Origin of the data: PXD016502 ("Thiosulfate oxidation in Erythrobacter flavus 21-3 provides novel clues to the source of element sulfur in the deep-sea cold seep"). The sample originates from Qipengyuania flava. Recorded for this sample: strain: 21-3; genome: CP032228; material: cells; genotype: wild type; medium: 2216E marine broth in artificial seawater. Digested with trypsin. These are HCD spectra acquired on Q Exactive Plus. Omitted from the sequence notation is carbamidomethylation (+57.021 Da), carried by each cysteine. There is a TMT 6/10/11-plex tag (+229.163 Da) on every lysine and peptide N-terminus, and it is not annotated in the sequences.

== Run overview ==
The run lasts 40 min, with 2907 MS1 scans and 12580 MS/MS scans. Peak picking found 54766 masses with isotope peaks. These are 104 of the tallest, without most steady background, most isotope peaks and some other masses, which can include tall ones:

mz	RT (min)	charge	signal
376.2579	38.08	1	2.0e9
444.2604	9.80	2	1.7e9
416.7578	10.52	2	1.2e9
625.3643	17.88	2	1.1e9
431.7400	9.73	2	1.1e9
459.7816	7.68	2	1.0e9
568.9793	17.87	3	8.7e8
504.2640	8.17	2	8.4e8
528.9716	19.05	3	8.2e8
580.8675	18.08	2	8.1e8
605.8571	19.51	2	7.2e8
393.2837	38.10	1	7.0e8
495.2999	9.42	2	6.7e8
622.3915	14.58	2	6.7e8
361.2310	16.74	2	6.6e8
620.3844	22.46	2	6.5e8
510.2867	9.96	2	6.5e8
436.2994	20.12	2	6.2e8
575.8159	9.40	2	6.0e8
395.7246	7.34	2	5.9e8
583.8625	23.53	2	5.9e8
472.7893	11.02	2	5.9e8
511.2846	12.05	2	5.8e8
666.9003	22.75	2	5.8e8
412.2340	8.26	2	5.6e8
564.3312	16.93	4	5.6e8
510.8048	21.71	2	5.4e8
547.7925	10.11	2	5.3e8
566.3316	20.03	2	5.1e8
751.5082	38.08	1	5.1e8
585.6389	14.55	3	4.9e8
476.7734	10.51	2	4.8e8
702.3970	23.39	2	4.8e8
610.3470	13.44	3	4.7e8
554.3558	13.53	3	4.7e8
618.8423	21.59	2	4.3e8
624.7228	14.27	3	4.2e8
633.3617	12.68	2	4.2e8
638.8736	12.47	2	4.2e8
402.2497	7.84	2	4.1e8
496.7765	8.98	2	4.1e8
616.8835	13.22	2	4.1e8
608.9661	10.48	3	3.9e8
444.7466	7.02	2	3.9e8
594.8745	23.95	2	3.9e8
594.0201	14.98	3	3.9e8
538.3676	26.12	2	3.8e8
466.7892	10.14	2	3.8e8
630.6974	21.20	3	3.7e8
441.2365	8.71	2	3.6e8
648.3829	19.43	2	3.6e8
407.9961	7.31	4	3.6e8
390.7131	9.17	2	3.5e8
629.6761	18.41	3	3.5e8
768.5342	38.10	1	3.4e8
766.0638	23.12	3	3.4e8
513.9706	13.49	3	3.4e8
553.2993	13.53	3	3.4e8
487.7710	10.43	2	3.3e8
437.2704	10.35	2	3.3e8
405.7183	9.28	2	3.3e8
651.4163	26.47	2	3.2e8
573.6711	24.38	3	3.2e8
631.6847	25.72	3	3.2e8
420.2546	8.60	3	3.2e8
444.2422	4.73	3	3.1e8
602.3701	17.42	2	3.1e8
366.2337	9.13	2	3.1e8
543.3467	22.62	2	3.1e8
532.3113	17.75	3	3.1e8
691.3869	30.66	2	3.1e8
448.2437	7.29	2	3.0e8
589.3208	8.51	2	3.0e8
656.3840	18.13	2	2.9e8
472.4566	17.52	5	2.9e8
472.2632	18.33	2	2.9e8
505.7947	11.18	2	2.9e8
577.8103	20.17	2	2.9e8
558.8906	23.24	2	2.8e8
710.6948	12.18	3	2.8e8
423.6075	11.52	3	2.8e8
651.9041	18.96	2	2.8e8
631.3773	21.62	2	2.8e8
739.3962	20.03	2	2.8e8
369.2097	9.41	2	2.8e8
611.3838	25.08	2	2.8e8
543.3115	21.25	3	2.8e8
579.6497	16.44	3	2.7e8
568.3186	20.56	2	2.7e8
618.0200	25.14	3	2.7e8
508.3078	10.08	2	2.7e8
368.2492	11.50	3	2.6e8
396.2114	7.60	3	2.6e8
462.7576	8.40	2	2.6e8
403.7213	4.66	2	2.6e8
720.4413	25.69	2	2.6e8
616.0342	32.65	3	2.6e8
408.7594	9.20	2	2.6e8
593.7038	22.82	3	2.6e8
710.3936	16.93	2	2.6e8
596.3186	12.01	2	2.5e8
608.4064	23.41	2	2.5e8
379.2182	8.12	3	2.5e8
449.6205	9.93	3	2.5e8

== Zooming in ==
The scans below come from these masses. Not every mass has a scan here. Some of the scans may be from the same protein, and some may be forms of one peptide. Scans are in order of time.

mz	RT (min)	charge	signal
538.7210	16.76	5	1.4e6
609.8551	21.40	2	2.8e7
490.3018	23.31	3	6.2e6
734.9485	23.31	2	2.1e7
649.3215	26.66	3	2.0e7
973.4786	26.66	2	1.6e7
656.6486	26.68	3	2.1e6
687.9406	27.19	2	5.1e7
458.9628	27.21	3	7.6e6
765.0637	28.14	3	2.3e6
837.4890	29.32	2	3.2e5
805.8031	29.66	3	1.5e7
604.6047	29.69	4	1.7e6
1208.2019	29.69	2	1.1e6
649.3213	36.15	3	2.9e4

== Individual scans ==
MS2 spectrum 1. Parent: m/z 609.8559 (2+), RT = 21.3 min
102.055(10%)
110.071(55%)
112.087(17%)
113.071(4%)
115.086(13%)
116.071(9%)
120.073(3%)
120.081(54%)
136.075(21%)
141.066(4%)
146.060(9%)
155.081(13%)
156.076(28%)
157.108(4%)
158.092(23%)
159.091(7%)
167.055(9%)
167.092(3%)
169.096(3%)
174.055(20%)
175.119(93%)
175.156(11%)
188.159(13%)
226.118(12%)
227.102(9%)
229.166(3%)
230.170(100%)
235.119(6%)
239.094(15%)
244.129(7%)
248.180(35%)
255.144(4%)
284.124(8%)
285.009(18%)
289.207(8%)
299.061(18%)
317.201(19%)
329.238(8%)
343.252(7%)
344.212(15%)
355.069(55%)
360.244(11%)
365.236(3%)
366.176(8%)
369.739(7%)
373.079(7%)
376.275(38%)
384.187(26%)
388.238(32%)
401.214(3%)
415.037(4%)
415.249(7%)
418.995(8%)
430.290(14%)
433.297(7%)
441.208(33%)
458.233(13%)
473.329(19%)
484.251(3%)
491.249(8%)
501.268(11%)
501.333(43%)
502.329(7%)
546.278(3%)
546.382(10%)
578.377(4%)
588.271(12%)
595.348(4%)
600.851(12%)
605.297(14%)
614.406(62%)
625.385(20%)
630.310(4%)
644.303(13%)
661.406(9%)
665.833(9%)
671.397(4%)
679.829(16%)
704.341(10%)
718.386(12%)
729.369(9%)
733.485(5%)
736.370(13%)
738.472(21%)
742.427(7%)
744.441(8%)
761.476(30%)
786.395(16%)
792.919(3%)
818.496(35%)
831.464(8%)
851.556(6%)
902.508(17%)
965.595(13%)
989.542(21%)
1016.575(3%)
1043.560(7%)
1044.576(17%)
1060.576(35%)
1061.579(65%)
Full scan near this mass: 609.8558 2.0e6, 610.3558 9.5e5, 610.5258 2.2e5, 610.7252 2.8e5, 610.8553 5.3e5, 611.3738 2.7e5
Sequences that fit: {"SAILFGPER": "99%"}
Fragment annotation:
E immonium: 102.055
R-NH3 immonium: 112.087
F immonium: 120.081
y1-H2O: 157.108
y1-NH3: 158.092
y1: 175.119
intact tag: 230.170
internal GPE: 284.124
a1: 289.207
b1: 317.201
a2: 360.244
y3-NH3: 384.187
b2: 388.238
y3: 401.214
y4-NH3: 441.208
y4: 458.233
a3: 473.329
y5-NH3: 588.271
parent-H2O²⁺: 600.851
y5: 605.297
b4: 614.406
y6: 718.386
b5: 761.476
b6: 818.496
y7: 831.464
y8: 902.508

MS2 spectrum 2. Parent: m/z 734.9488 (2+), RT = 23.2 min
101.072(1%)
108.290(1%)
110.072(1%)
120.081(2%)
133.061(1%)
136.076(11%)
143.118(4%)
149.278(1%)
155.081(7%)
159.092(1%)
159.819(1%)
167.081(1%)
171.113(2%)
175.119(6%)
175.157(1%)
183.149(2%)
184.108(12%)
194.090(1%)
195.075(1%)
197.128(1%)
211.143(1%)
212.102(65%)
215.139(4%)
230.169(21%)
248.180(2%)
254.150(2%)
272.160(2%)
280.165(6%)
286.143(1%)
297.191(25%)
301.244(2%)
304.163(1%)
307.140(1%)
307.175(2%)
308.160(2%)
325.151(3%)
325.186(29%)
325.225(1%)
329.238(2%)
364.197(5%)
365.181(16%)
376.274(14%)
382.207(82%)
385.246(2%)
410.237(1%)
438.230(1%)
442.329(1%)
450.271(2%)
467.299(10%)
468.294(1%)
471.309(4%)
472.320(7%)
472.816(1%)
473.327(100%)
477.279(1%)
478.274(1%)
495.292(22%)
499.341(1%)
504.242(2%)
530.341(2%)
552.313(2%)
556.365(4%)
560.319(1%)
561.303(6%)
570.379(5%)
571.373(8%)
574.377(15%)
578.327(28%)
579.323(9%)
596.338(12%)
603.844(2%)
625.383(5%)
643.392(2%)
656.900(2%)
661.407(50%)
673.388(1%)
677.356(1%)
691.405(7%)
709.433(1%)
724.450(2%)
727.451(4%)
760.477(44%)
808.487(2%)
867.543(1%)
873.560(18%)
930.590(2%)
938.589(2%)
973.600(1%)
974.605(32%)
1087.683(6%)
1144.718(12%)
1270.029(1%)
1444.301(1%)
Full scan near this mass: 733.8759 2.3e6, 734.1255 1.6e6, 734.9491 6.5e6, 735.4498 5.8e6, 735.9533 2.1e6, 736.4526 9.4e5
Sequences that fit: {"AGHTLVIDGK": "95%"}
Fragment annotation:
H immonium: 110.072
intact tag: 230.169
y1: 376.274
a3: 467.299
b3-H2O: 477.279
b3: 495.292
b4-H2O: 578.327
b4: 596.338
y4-H2O: 643.392
y4: 661.407
b5-H2O: 691.405
b5: 709.433
y5: 760.477
b6: 808.487
y6: 873.560
y7: 974.605

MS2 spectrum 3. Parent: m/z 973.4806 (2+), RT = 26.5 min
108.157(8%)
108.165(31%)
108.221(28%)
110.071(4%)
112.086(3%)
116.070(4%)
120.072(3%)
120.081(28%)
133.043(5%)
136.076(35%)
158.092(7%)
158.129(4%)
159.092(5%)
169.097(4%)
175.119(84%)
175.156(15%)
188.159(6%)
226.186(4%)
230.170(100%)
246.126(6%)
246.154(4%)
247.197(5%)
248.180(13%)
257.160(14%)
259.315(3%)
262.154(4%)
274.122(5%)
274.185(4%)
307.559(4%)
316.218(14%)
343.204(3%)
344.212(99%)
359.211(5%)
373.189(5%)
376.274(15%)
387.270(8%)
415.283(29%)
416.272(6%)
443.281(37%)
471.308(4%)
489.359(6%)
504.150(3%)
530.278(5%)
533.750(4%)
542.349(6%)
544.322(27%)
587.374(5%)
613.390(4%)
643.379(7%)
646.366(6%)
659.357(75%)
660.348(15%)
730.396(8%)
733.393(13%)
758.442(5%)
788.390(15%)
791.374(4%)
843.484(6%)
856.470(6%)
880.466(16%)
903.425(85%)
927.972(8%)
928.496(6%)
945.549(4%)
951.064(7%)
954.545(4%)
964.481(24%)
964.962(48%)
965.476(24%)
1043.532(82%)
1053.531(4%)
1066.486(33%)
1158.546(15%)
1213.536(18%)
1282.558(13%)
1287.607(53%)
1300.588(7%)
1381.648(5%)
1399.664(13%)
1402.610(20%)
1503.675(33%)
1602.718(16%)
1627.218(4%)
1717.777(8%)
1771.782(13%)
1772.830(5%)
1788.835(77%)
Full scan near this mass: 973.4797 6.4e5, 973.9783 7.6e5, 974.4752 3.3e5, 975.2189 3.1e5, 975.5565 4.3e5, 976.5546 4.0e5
Sequences that fit: {"NVTDEDYFSVCLVR": "99%"}
Fragment annotation:
R-NH3 immonium: 112.086
F immonium: 120.081
C(cam) immonium: 133.043
Y immonium: 136.076
y1-NH3: 158.092
y1: 175.119
intact tag: 230.170
internal CL-CO: 246.126
y2-NH3: 257.160
internal CL: 274.122
y2: 274.185
a1: 316.218
b1: 344.212
internal VCL: 373.189
y3: 387.270
a2: 415.283
b2: 443.281
y4-NH3: 530.278
b3: 544.322
y5: 646.366
b4: 659.357
y6: 733.393
b5: 788.390
y7: 880.466
b6: 903.425
parent-H2O²⁺: 964.481
parent-NH3²⁺: 964.962
y8: 1043.532
b7: 1066.486
y9: 1158.546
b8: 1213.536
b9-H2O: 1282.558
y10: 1287.607
b9: 1300.588
b10-H2O: 1381.648
b10: 1399.664
y11: 1402.610
y12: 1503.675
y13: 1602.718

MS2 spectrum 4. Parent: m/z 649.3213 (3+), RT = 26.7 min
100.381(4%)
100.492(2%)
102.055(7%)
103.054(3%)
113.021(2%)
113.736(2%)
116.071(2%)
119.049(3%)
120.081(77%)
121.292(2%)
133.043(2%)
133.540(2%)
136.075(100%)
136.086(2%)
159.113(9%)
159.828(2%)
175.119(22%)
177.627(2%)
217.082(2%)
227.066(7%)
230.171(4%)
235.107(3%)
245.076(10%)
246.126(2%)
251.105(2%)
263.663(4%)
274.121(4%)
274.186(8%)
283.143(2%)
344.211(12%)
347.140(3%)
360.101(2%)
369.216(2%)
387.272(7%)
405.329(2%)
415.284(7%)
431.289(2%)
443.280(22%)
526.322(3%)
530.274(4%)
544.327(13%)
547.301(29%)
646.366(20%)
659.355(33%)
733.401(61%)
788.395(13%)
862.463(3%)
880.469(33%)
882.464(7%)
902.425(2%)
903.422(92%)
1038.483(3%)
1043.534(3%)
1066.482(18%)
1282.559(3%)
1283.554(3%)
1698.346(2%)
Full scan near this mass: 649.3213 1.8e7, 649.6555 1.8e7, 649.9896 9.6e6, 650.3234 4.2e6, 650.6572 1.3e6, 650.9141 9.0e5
The same neutral mass as scan 3, in a different charge state and at about the same time. The peaks in common include that scan's b7, y1, y2, y3, y5, y6, y7 and y8.
Sequences that fit: {"NVTDEDYFSVCLVR": "99%"}
Fragment annotation:
E immonium: 102.055
F immonium: 120.081
C(cam) immonium: 133.043
Y immonium: 136.075
y1: 175.119
internal TD: 217.082
internal DE-H2O: 227.066
intact tag: 230.171
internal FS: 235.107
internal DE: 245.076
internal CL-CO: 246.126
internal CL: 274.121
y2: 274.186
b1: 344.211
internal SVC: 347.140
internal DED: 360.101
y3: 387.272
a2: 415.284
b2: 443.280
b3-H2O: 526.322
y4-NH3: 530.274
b3: 544.327
y4: 547.301
y5: 646.366
b4: 659.355
y6: 733.401
b5: 788.395
y7-H2O: 862.463
y7: 880.469
b6: 903.422
y8: 1043.534
b7: 1066.482
b9-NH3: 1283.554

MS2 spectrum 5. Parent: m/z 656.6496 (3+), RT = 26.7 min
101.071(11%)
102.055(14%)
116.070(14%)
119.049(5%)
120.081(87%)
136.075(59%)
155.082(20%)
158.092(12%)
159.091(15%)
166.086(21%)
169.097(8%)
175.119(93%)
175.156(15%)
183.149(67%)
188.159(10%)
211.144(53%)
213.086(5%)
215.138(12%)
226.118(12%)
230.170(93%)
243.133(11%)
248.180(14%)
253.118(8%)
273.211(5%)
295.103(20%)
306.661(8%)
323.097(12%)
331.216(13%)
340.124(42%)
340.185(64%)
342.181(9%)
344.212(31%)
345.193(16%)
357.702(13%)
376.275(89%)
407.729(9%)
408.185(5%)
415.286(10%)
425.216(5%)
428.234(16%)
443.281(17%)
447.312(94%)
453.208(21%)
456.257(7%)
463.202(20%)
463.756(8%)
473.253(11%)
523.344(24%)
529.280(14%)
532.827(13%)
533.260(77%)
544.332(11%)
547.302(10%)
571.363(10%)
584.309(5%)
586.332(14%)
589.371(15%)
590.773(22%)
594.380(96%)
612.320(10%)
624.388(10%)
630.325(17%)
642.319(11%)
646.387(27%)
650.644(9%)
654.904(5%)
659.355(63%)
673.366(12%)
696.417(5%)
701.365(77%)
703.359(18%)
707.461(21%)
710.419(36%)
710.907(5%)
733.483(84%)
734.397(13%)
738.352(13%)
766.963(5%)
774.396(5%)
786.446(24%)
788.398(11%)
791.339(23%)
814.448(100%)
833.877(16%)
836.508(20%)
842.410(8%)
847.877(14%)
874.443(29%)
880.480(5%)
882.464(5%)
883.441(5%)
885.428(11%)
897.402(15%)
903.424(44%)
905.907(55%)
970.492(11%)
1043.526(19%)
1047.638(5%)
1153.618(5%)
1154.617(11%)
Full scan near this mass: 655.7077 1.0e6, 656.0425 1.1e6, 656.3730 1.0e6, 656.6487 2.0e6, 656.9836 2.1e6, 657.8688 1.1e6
Against scan 3, this peptide measures about 21.98 Da heavier. The peaks in common include that scan's b1, b2, b3, b4, b5, y1 and y8.
Sequences that fit: {"NVTDEDYFSVCLVR plus a sodium ion in place of a proton (+21.982 Da), site not determined": "90%"}
Fragment annotation:
E immonium: 102.055
F immonium: 120.081
Y immonium: 136.075
y1-NH3: 158.092
y1: 175.119
intact tag: 230.170
b1: 344.212
a2: 415.286
b2: 443.281
b3: 544.332
y4: 547.302
y9²⁺: 590.773
parent-H2O³⁺: 650.644
b4: 659.355
b5: 788.398
y8: 1043.526

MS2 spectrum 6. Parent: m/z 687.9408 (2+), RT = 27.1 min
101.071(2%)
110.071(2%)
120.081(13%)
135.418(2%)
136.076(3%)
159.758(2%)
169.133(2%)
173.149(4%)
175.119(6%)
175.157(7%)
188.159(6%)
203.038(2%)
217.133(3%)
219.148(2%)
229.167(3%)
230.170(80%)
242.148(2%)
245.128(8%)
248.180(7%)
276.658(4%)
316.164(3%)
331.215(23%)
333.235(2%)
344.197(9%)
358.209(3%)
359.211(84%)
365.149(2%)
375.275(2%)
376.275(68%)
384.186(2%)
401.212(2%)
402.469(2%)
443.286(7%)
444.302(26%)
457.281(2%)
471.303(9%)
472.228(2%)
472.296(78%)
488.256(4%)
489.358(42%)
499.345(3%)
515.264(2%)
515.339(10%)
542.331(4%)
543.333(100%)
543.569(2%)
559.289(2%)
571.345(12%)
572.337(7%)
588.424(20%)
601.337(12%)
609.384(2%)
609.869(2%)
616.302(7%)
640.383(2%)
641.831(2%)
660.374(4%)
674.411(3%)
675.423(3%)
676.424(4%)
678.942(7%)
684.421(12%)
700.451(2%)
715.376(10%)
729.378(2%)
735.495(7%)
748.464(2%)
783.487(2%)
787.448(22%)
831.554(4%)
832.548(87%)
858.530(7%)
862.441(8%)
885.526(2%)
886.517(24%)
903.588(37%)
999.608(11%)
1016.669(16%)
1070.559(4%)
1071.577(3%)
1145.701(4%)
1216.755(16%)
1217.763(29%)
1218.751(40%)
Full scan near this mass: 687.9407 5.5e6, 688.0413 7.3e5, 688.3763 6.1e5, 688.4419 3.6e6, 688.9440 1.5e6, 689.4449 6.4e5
Sequences that fit: {"EIAPFVLK": "99%"}
Fragment annotation:
F immonium: 120.081
internal PF-CO: 217.133
intact tag: 230.170
internal PF: 245.128
internal APF: 316.164
a1: 331.215
internal PFV: 344.197
b1: 359.211
y1: 376.275
a2: 444.302
internal PFVL: 457.281
b2: 472.296
y2: 489.358
a3: 515.339
b3: 543.333
y3: 588.424
b4: 640.383
y4: 735.495
b5: 787.448
y5: 832.548
a6: 858.530
b6: 886.517
y6: 903.588
b7: 999.608
y7: 1016.669

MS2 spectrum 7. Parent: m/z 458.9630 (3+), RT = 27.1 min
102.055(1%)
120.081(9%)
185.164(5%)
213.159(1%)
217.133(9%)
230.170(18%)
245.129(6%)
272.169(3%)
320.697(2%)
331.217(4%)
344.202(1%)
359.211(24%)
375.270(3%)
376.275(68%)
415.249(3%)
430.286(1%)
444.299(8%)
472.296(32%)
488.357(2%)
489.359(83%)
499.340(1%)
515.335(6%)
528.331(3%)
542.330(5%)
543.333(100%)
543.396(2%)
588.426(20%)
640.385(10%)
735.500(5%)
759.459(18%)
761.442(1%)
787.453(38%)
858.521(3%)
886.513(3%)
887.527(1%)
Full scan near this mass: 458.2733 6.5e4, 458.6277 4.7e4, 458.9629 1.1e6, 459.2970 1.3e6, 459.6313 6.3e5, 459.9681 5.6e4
The same neutral mass as scan 6, at another charge and at about the same time. Shared peaks include scan 6's b3, b4, b5, b6, y1, y2, y3 and y4.
Sequences that fit: {"EIAPFVLK": "99%"}
Fragment annotation:
E immonium: 102.055
F immonium: 120.081
internal VL-CO: 185.164
internal VL: 213.159
internal PF-CO: 217.133
intact tag: 230.170
internal PF: 245.129
a1: 331.217
b1: 359.211
y1: 376.275
a2: 444.299
b2: 472.296
y2: 489.359
a3: 515.335
b3: 543.333
y3: 588.426
b4: 640.385
y4: 735.500
a5: 759.459
b5: 787.453
a6: 858.521
b6: 886.513

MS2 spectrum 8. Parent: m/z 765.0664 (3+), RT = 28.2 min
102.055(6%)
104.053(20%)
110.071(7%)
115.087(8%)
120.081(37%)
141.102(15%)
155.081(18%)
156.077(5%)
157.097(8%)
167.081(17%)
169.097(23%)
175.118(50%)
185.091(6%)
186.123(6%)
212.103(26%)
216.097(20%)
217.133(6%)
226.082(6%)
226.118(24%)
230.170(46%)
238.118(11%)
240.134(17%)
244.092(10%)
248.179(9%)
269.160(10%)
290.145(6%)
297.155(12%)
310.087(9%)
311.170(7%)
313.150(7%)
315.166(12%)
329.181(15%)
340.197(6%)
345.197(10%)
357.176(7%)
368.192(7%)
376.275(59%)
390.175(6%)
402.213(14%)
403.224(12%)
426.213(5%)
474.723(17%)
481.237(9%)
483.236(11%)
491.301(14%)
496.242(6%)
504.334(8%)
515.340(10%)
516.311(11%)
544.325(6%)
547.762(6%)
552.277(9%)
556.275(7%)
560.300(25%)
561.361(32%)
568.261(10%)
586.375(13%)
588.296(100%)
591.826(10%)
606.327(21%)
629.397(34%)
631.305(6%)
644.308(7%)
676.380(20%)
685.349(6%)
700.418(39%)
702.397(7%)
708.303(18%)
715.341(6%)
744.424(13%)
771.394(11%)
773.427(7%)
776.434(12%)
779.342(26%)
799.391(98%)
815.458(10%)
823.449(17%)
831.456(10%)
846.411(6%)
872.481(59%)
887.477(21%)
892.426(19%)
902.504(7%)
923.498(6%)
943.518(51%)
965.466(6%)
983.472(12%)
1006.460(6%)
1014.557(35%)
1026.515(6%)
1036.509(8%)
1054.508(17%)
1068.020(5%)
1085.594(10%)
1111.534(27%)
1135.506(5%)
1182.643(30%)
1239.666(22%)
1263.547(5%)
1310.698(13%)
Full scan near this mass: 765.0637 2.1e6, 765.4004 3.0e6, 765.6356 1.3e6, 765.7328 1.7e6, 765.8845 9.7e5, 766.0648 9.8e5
Sequences that fit: {"DGWPNPSAGPAAAGADIILDR": "99%"}
Fragment annotation:
internal PA-CO: 141.102
internal GP: 155.081
internal PS-CO: 157.097
internal PS-H2O: 167.081
internal PA: 169.097
y1: 175.118
internal PS: 185.091
internal PN: 212.103
internal SAG: 216.097
internal AGP: 226.118
intact tag: 230.170
internal PAA: 240.134
internal GAD: 244.092
y2: 290.145
internal AGPA: 297.155
internal PAAA: 311.170
internal PSAG: 313.150
b1: 345.197
internal GADI: 357.176
internal PAAAG: 368.192
b2: 402.213
y3: 403.224
internal PSAGPA: 481.237
y4: 516.311
a3: 560.300
b3: 588.296
y12²⁺: 591.826
y5: 629.397
b4: 685.349
y6: 744.424
a5: 771.394
b5: 799.391
y7: 815.458
y8: 872.481
y9: 943.518
b7-H2O: 965.466
b7: 983.472
y10: 1014.557
a8: 1026.515
b8-H2O: 1036.509
b8: 1054.508
y11: 1085.594
b9: 1111.534
y12: 1182.643
y13: 1239.666
y14: 1310.698

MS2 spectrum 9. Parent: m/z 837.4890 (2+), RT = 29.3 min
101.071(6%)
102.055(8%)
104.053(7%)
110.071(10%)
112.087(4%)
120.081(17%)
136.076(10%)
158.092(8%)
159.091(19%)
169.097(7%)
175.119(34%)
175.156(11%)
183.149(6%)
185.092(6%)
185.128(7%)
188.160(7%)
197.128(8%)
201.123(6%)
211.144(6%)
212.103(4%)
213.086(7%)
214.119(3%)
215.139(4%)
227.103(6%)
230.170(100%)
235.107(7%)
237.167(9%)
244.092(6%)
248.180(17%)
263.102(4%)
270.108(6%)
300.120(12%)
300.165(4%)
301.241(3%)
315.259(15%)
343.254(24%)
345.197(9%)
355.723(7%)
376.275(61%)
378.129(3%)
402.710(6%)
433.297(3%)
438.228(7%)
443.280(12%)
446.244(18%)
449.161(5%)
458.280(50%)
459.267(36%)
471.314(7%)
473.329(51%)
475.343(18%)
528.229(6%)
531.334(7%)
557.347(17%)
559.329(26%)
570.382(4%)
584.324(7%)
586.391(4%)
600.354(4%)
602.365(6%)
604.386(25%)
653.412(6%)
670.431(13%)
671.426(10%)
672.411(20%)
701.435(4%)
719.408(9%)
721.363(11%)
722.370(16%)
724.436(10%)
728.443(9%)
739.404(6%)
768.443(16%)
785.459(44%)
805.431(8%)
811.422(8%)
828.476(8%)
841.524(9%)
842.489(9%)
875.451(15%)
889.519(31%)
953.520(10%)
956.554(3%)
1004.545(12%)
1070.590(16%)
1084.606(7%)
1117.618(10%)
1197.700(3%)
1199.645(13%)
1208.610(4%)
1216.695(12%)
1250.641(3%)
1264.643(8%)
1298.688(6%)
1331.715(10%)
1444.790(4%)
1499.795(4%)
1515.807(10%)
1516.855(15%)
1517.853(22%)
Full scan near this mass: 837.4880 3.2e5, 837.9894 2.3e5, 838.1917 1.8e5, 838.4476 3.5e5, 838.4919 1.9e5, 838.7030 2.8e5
Sequences that fit: {"IDVLDGLDEVK": "99%"}
Fragment annotation:
E immonium: 102.055
intact tag: 230.170
a1: 315.259
b1: 343.254
y1: 376.275
b2: 458.280
y2: 475.343
b3: 557.347
y3: 604.386
b4: 670.431
y4: 719.408
b5: 785.459
parent-H2O²⁺: 828.476
y6: 889.519
y7: 1004.545
b8: 1070.590
y8: 1117.618
y9: 1216.695
y10: 1331.715

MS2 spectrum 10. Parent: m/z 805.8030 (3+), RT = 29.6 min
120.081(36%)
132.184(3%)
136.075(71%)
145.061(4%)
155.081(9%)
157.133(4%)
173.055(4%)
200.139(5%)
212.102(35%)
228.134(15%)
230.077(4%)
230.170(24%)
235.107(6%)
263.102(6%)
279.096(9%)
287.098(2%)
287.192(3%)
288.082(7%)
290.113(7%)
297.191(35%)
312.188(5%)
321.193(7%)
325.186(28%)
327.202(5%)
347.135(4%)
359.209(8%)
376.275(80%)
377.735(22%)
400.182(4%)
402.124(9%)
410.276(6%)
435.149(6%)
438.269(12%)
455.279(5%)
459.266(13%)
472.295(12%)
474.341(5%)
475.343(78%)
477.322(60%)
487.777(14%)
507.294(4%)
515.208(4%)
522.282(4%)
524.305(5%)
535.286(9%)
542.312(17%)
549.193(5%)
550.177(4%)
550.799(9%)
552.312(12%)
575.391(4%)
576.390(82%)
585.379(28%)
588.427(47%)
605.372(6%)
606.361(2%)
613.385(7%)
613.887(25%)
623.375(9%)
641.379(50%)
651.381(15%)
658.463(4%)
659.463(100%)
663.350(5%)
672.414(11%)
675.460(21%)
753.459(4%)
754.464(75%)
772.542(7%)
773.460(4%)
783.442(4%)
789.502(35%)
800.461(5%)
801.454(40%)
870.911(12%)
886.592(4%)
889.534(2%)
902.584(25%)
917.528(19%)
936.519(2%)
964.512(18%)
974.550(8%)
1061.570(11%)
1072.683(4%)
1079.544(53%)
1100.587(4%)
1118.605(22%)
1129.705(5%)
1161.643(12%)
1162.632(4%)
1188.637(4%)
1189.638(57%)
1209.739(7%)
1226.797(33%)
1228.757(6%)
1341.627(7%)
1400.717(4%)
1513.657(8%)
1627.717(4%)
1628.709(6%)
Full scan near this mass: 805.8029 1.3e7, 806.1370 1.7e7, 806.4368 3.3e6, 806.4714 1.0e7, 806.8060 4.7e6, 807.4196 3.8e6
Sequences that fit: {"GPASVLYGSGAPGGILNVVTK": "99%"}
Fragment annotation:
Y immonium: 136.075
internal GS: 145.061
internal PG: 155.081
internal LN-CO: 200.139
internal PGG: 212.102
internal LN: 228.134
intact tag: 230.170
b1: 287.192
internal PGGI: 325.186
internal LNV: 327.202
y1: 376.275
internal PGGIL: 438.269
b3: 455.279
y2: 477.322
b4-H2O: 524.305
b4: 542.312
internal PGGILN: 552.312
y3: 576.390
y10-NH3²⁺: 605.372
a5: 613.385
y10²⁺: 613.887
b5-H2O: 623.375
b5: 641.379
y4: 675.460
b6: 754.464
y5: 789.502
a7: 889.534
y6: 902.584
b7: 917.528
b8: 974.550
b9: 1061.570
y8: 1072.683
b10-H2O: 1100.587
b10: 1118.605
y9: 1129.705
a11: 1161.643
b11: 1189.638
y10-NH3: 1209.739

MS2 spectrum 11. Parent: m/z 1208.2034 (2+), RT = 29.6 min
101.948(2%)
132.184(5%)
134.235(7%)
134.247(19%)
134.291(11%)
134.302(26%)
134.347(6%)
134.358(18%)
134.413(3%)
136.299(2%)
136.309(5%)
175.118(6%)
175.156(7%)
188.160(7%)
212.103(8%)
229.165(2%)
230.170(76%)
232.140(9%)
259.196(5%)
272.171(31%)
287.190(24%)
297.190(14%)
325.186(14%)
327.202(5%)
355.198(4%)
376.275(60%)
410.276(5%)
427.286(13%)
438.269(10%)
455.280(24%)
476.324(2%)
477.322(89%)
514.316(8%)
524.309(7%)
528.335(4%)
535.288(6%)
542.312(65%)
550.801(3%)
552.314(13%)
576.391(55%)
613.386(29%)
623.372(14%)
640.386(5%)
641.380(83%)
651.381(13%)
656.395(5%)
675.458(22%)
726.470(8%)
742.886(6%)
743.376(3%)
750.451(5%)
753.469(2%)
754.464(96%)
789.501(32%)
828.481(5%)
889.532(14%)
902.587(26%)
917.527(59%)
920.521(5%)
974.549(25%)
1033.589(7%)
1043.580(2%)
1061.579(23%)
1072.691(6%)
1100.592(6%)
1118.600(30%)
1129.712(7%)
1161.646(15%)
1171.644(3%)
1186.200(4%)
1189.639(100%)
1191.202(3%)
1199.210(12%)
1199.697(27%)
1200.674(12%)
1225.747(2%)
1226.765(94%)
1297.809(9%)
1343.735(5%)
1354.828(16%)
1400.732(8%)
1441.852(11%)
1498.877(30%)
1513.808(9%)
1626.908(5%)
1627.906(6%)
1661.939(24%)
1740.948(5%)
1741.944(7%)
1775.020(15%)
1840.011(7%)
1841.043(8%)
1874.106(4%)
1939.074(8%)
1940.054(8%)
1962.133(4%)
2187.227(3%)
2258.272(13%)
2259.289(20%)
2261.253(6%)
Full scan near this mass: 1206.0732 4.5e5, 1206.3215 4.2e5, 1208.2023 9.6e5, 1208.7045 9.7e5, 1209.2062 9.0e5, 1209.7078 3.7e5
The same neutral mass as scan 10, in a different charge state and at about the same time. Recurring here: that scan's y1, y2, y3, y4, y5, y6, y8 and y9.
Sequences that fit: {"GPASVLYGSGAPGGILNVVTK": "99%"}
Fragment annotation:
internal PGG: 212.103
intact tag: 230.170
a1: 259.196
b1: 287.190
internal PGGI: 325.186
internal LNV: 327.202
internal PASV: 355.198
y1: 376.275
a3: 427.286
internal PGGIL: 438.269
b3: 455.280
y2: 477.322
a4: 514.316
b4: 542.312
internal PGGILN: 552.314
y3: 576.391
a5: 613.386
b5-H2O: 623.372
b5: 641.380
y4: 675.458
a6: 726.470
b6: 754.464
y5: 789.501
a7: 889.532
y6: 902.587
b7: 917.527
b8: 974.549
a9: 1033.589
b9: 1061.579
y8: 1072.691
b10-H2O: 1100.592
b10: 1118.600
y9: 1129.712
a11: 1161.646
b11: 1189.639
parent-NH3²⁺: 1199.697
y10: 1226.765
y11: 1297.809
y12: 1354.828
b14: 1400.732
y13: 1441.852
y14: 1498.877
b15: 1513.808
b16: 1626.908
b16 isotope: 1627.906
y15: 1661.939
b17: 1740.948
b17 isotope: 1741.944
y16: 1775.020
b18: 1840.011
y17: 1874.106
b19: 1939.074

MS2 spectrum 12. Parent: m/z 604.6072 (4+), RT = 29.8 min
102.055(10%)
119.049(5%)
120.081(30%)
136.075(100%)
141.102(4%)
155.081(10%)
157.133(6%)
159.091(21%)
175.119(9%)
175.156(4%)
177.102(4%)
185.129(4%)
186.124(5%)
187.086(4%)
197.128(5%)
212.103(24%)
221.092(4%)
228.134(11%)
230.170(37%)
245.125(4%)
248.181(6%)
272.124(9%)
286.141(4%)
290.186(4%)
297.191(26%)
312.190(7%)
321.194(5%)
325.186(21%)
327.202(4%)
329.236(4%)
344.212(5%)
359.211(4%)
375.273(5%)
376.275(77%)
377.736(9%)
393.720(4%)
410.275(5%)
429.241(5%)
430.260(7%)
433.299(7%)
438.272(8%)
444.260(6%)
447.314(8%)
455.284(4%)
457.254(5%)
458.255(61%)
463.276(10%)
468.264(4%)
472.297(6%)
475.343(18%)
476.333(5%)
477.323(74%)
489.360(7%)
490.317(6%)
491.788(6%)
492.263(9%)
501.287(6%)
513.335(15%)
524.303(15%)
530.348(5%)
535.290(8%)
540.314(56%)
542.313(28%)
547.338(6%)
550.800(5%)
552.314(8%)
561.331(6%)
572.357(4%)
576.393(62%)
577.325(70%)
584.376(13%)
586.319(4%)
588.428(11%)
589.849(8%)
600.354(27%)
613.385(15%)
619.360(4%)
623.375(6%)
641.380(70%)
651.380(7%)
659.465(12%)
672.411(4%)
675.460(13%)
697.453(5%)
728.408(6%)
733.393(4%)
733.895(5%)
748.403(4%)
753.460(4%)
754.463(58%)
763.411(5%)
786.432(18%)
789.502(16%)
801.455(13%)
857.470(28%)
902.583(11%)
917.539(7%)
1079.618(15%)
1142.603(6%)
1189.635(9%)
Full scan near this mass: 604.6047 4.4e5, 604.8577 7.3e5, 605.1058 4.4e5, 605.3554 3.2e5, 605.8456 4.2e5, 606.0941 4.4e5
The same neutral mass as scan 11, in a different charge state and at about the same time. The peaks in common include that scan's b6, b11, y1, y2, y3, y4, y5 and y6.
Sequences that fit: {"GPASVLYGSGAPGGILNVVTK": "99%"}
Fragment annotation:
Y immonium: 136.075
internal PGG: 212.103
internal GGI: 228.134
intact tag: 230.170
internal PGGI: 325.186
internal LNV: 327.202
y1: 376.275
internal PGGIL: 438.272
b3: 455.284
y2: 477.323
b4-H2O: 524.303
b4: 542.313
internal PGGILN: 552.314
y3: 576.393
parent-NH3⁴⁺: 600.354
a5: 613.385
b5-H2O: 623.375
b5: 641.380
y4: 675.460
b6: 754.463
y5: 789.502
y6: 902.583
b11: 1189.635

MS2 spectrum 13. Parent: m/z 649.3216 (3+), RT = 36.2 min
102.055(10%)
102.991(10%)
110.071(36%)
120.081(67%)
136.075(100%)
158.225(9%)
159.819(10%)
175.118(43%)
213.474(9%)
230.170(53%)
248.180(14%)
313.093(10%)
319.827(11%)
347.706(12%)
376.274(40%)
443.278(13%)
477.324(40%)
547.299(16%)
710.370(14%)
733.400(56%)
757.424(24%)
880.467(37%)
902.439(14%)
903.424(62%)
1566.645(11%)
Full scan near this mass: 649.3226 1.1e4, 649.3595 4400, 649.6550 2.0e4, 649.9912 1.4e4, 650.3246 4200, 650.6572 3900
The same precursor as scan 4, but 10 min later. The peaks in common include that scan's b2, b6, y1, y4, y6 and y7.
Sequences that fit: {"NVTDEDYFSVCLVR": "90%"}
Fragment annotation:
E immonium: 102.055
F immonium: 120.081
Y immonium: 136.075
y1: 175.118
intact tag: 230.170
b2: 443.278
y4: 547.299
y6: 733.400
y7: 880.467
b6: 903.424

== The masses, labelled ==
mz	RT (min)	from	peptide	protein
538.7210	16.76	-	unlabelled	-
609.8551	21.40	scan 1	SAILFGPER	trmJ
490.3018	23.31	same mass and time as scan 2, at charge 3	AGHTLVIDGK	purA
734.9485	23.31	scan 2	AGHTLVIDGK	purA
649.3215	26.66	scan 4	NVTDEDYFSVCLVR	TonB-dependent siderophore receptor (A0A5P6NB88)
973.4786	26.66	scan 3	NVTDEDYFSVCLVR	TonB-dependent siderophore receptor (A0A5P6NB88)
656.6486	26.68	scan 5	NVTDEDYFSVCLVR and a sodium ion in place of a proton (+21.982 Da), position not fixed by the fragments	TonB-dependent siderophore receptor (A0A5P6NB88)
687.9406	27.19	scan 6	EIAPFVLK	purA
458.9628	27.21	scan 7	EIAPFVLK	purA
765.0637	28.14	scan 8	DGWPNPSAGPAAAGADIILDR	trmJ
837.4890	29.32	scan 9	IDVLDGLDEVK	purA
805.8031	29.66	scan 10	GPASVLYGSGAPGGILNVVTK	TonB-dependent siderophore receptor (A0A5P6NB88)
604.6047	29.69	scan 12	GPASVLYGSGAPGGILNVVTK	TonB-dependent siderophore receptor (A0A5P6NB88)
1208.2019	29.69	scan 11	GPASVLYGSGAPGGILNVVTK	TonB-dependent siderophore receptor (A0A5P6NB88)
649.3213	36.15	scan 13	NVTDEDYFSVCLVR	TonB-dependent siderophore receptor (A0A5P6NB88)

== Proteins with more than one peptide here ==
- Scans 1 and 8: 2 peptides of tRNA (cytidine/uridine-2'-O-)-methyltransferase TrmJ (trmJ, A0A5P6NC52, Qipengyuania flava). These scans cover residues 44-64 and 112-120 of its 242 residues.
- Scans 2, 6, 7 and 9: 3 peptides of Adenylosuccinate synthetase (purA, A0A222EXI6, Qipengyuania flava). These scans cover residues 39-48, 191-198 and 331-341 of its 429 residues.
- Scans 3, 4, 5, 10, 11, 12 and 13: 2 peptides of TonB-dependent siderophore receptor (D0Y83_07805, A0A5P6NB88, Qipengyuania flava). These scans cover residues 144-164 and 671-684 of its 703 residues.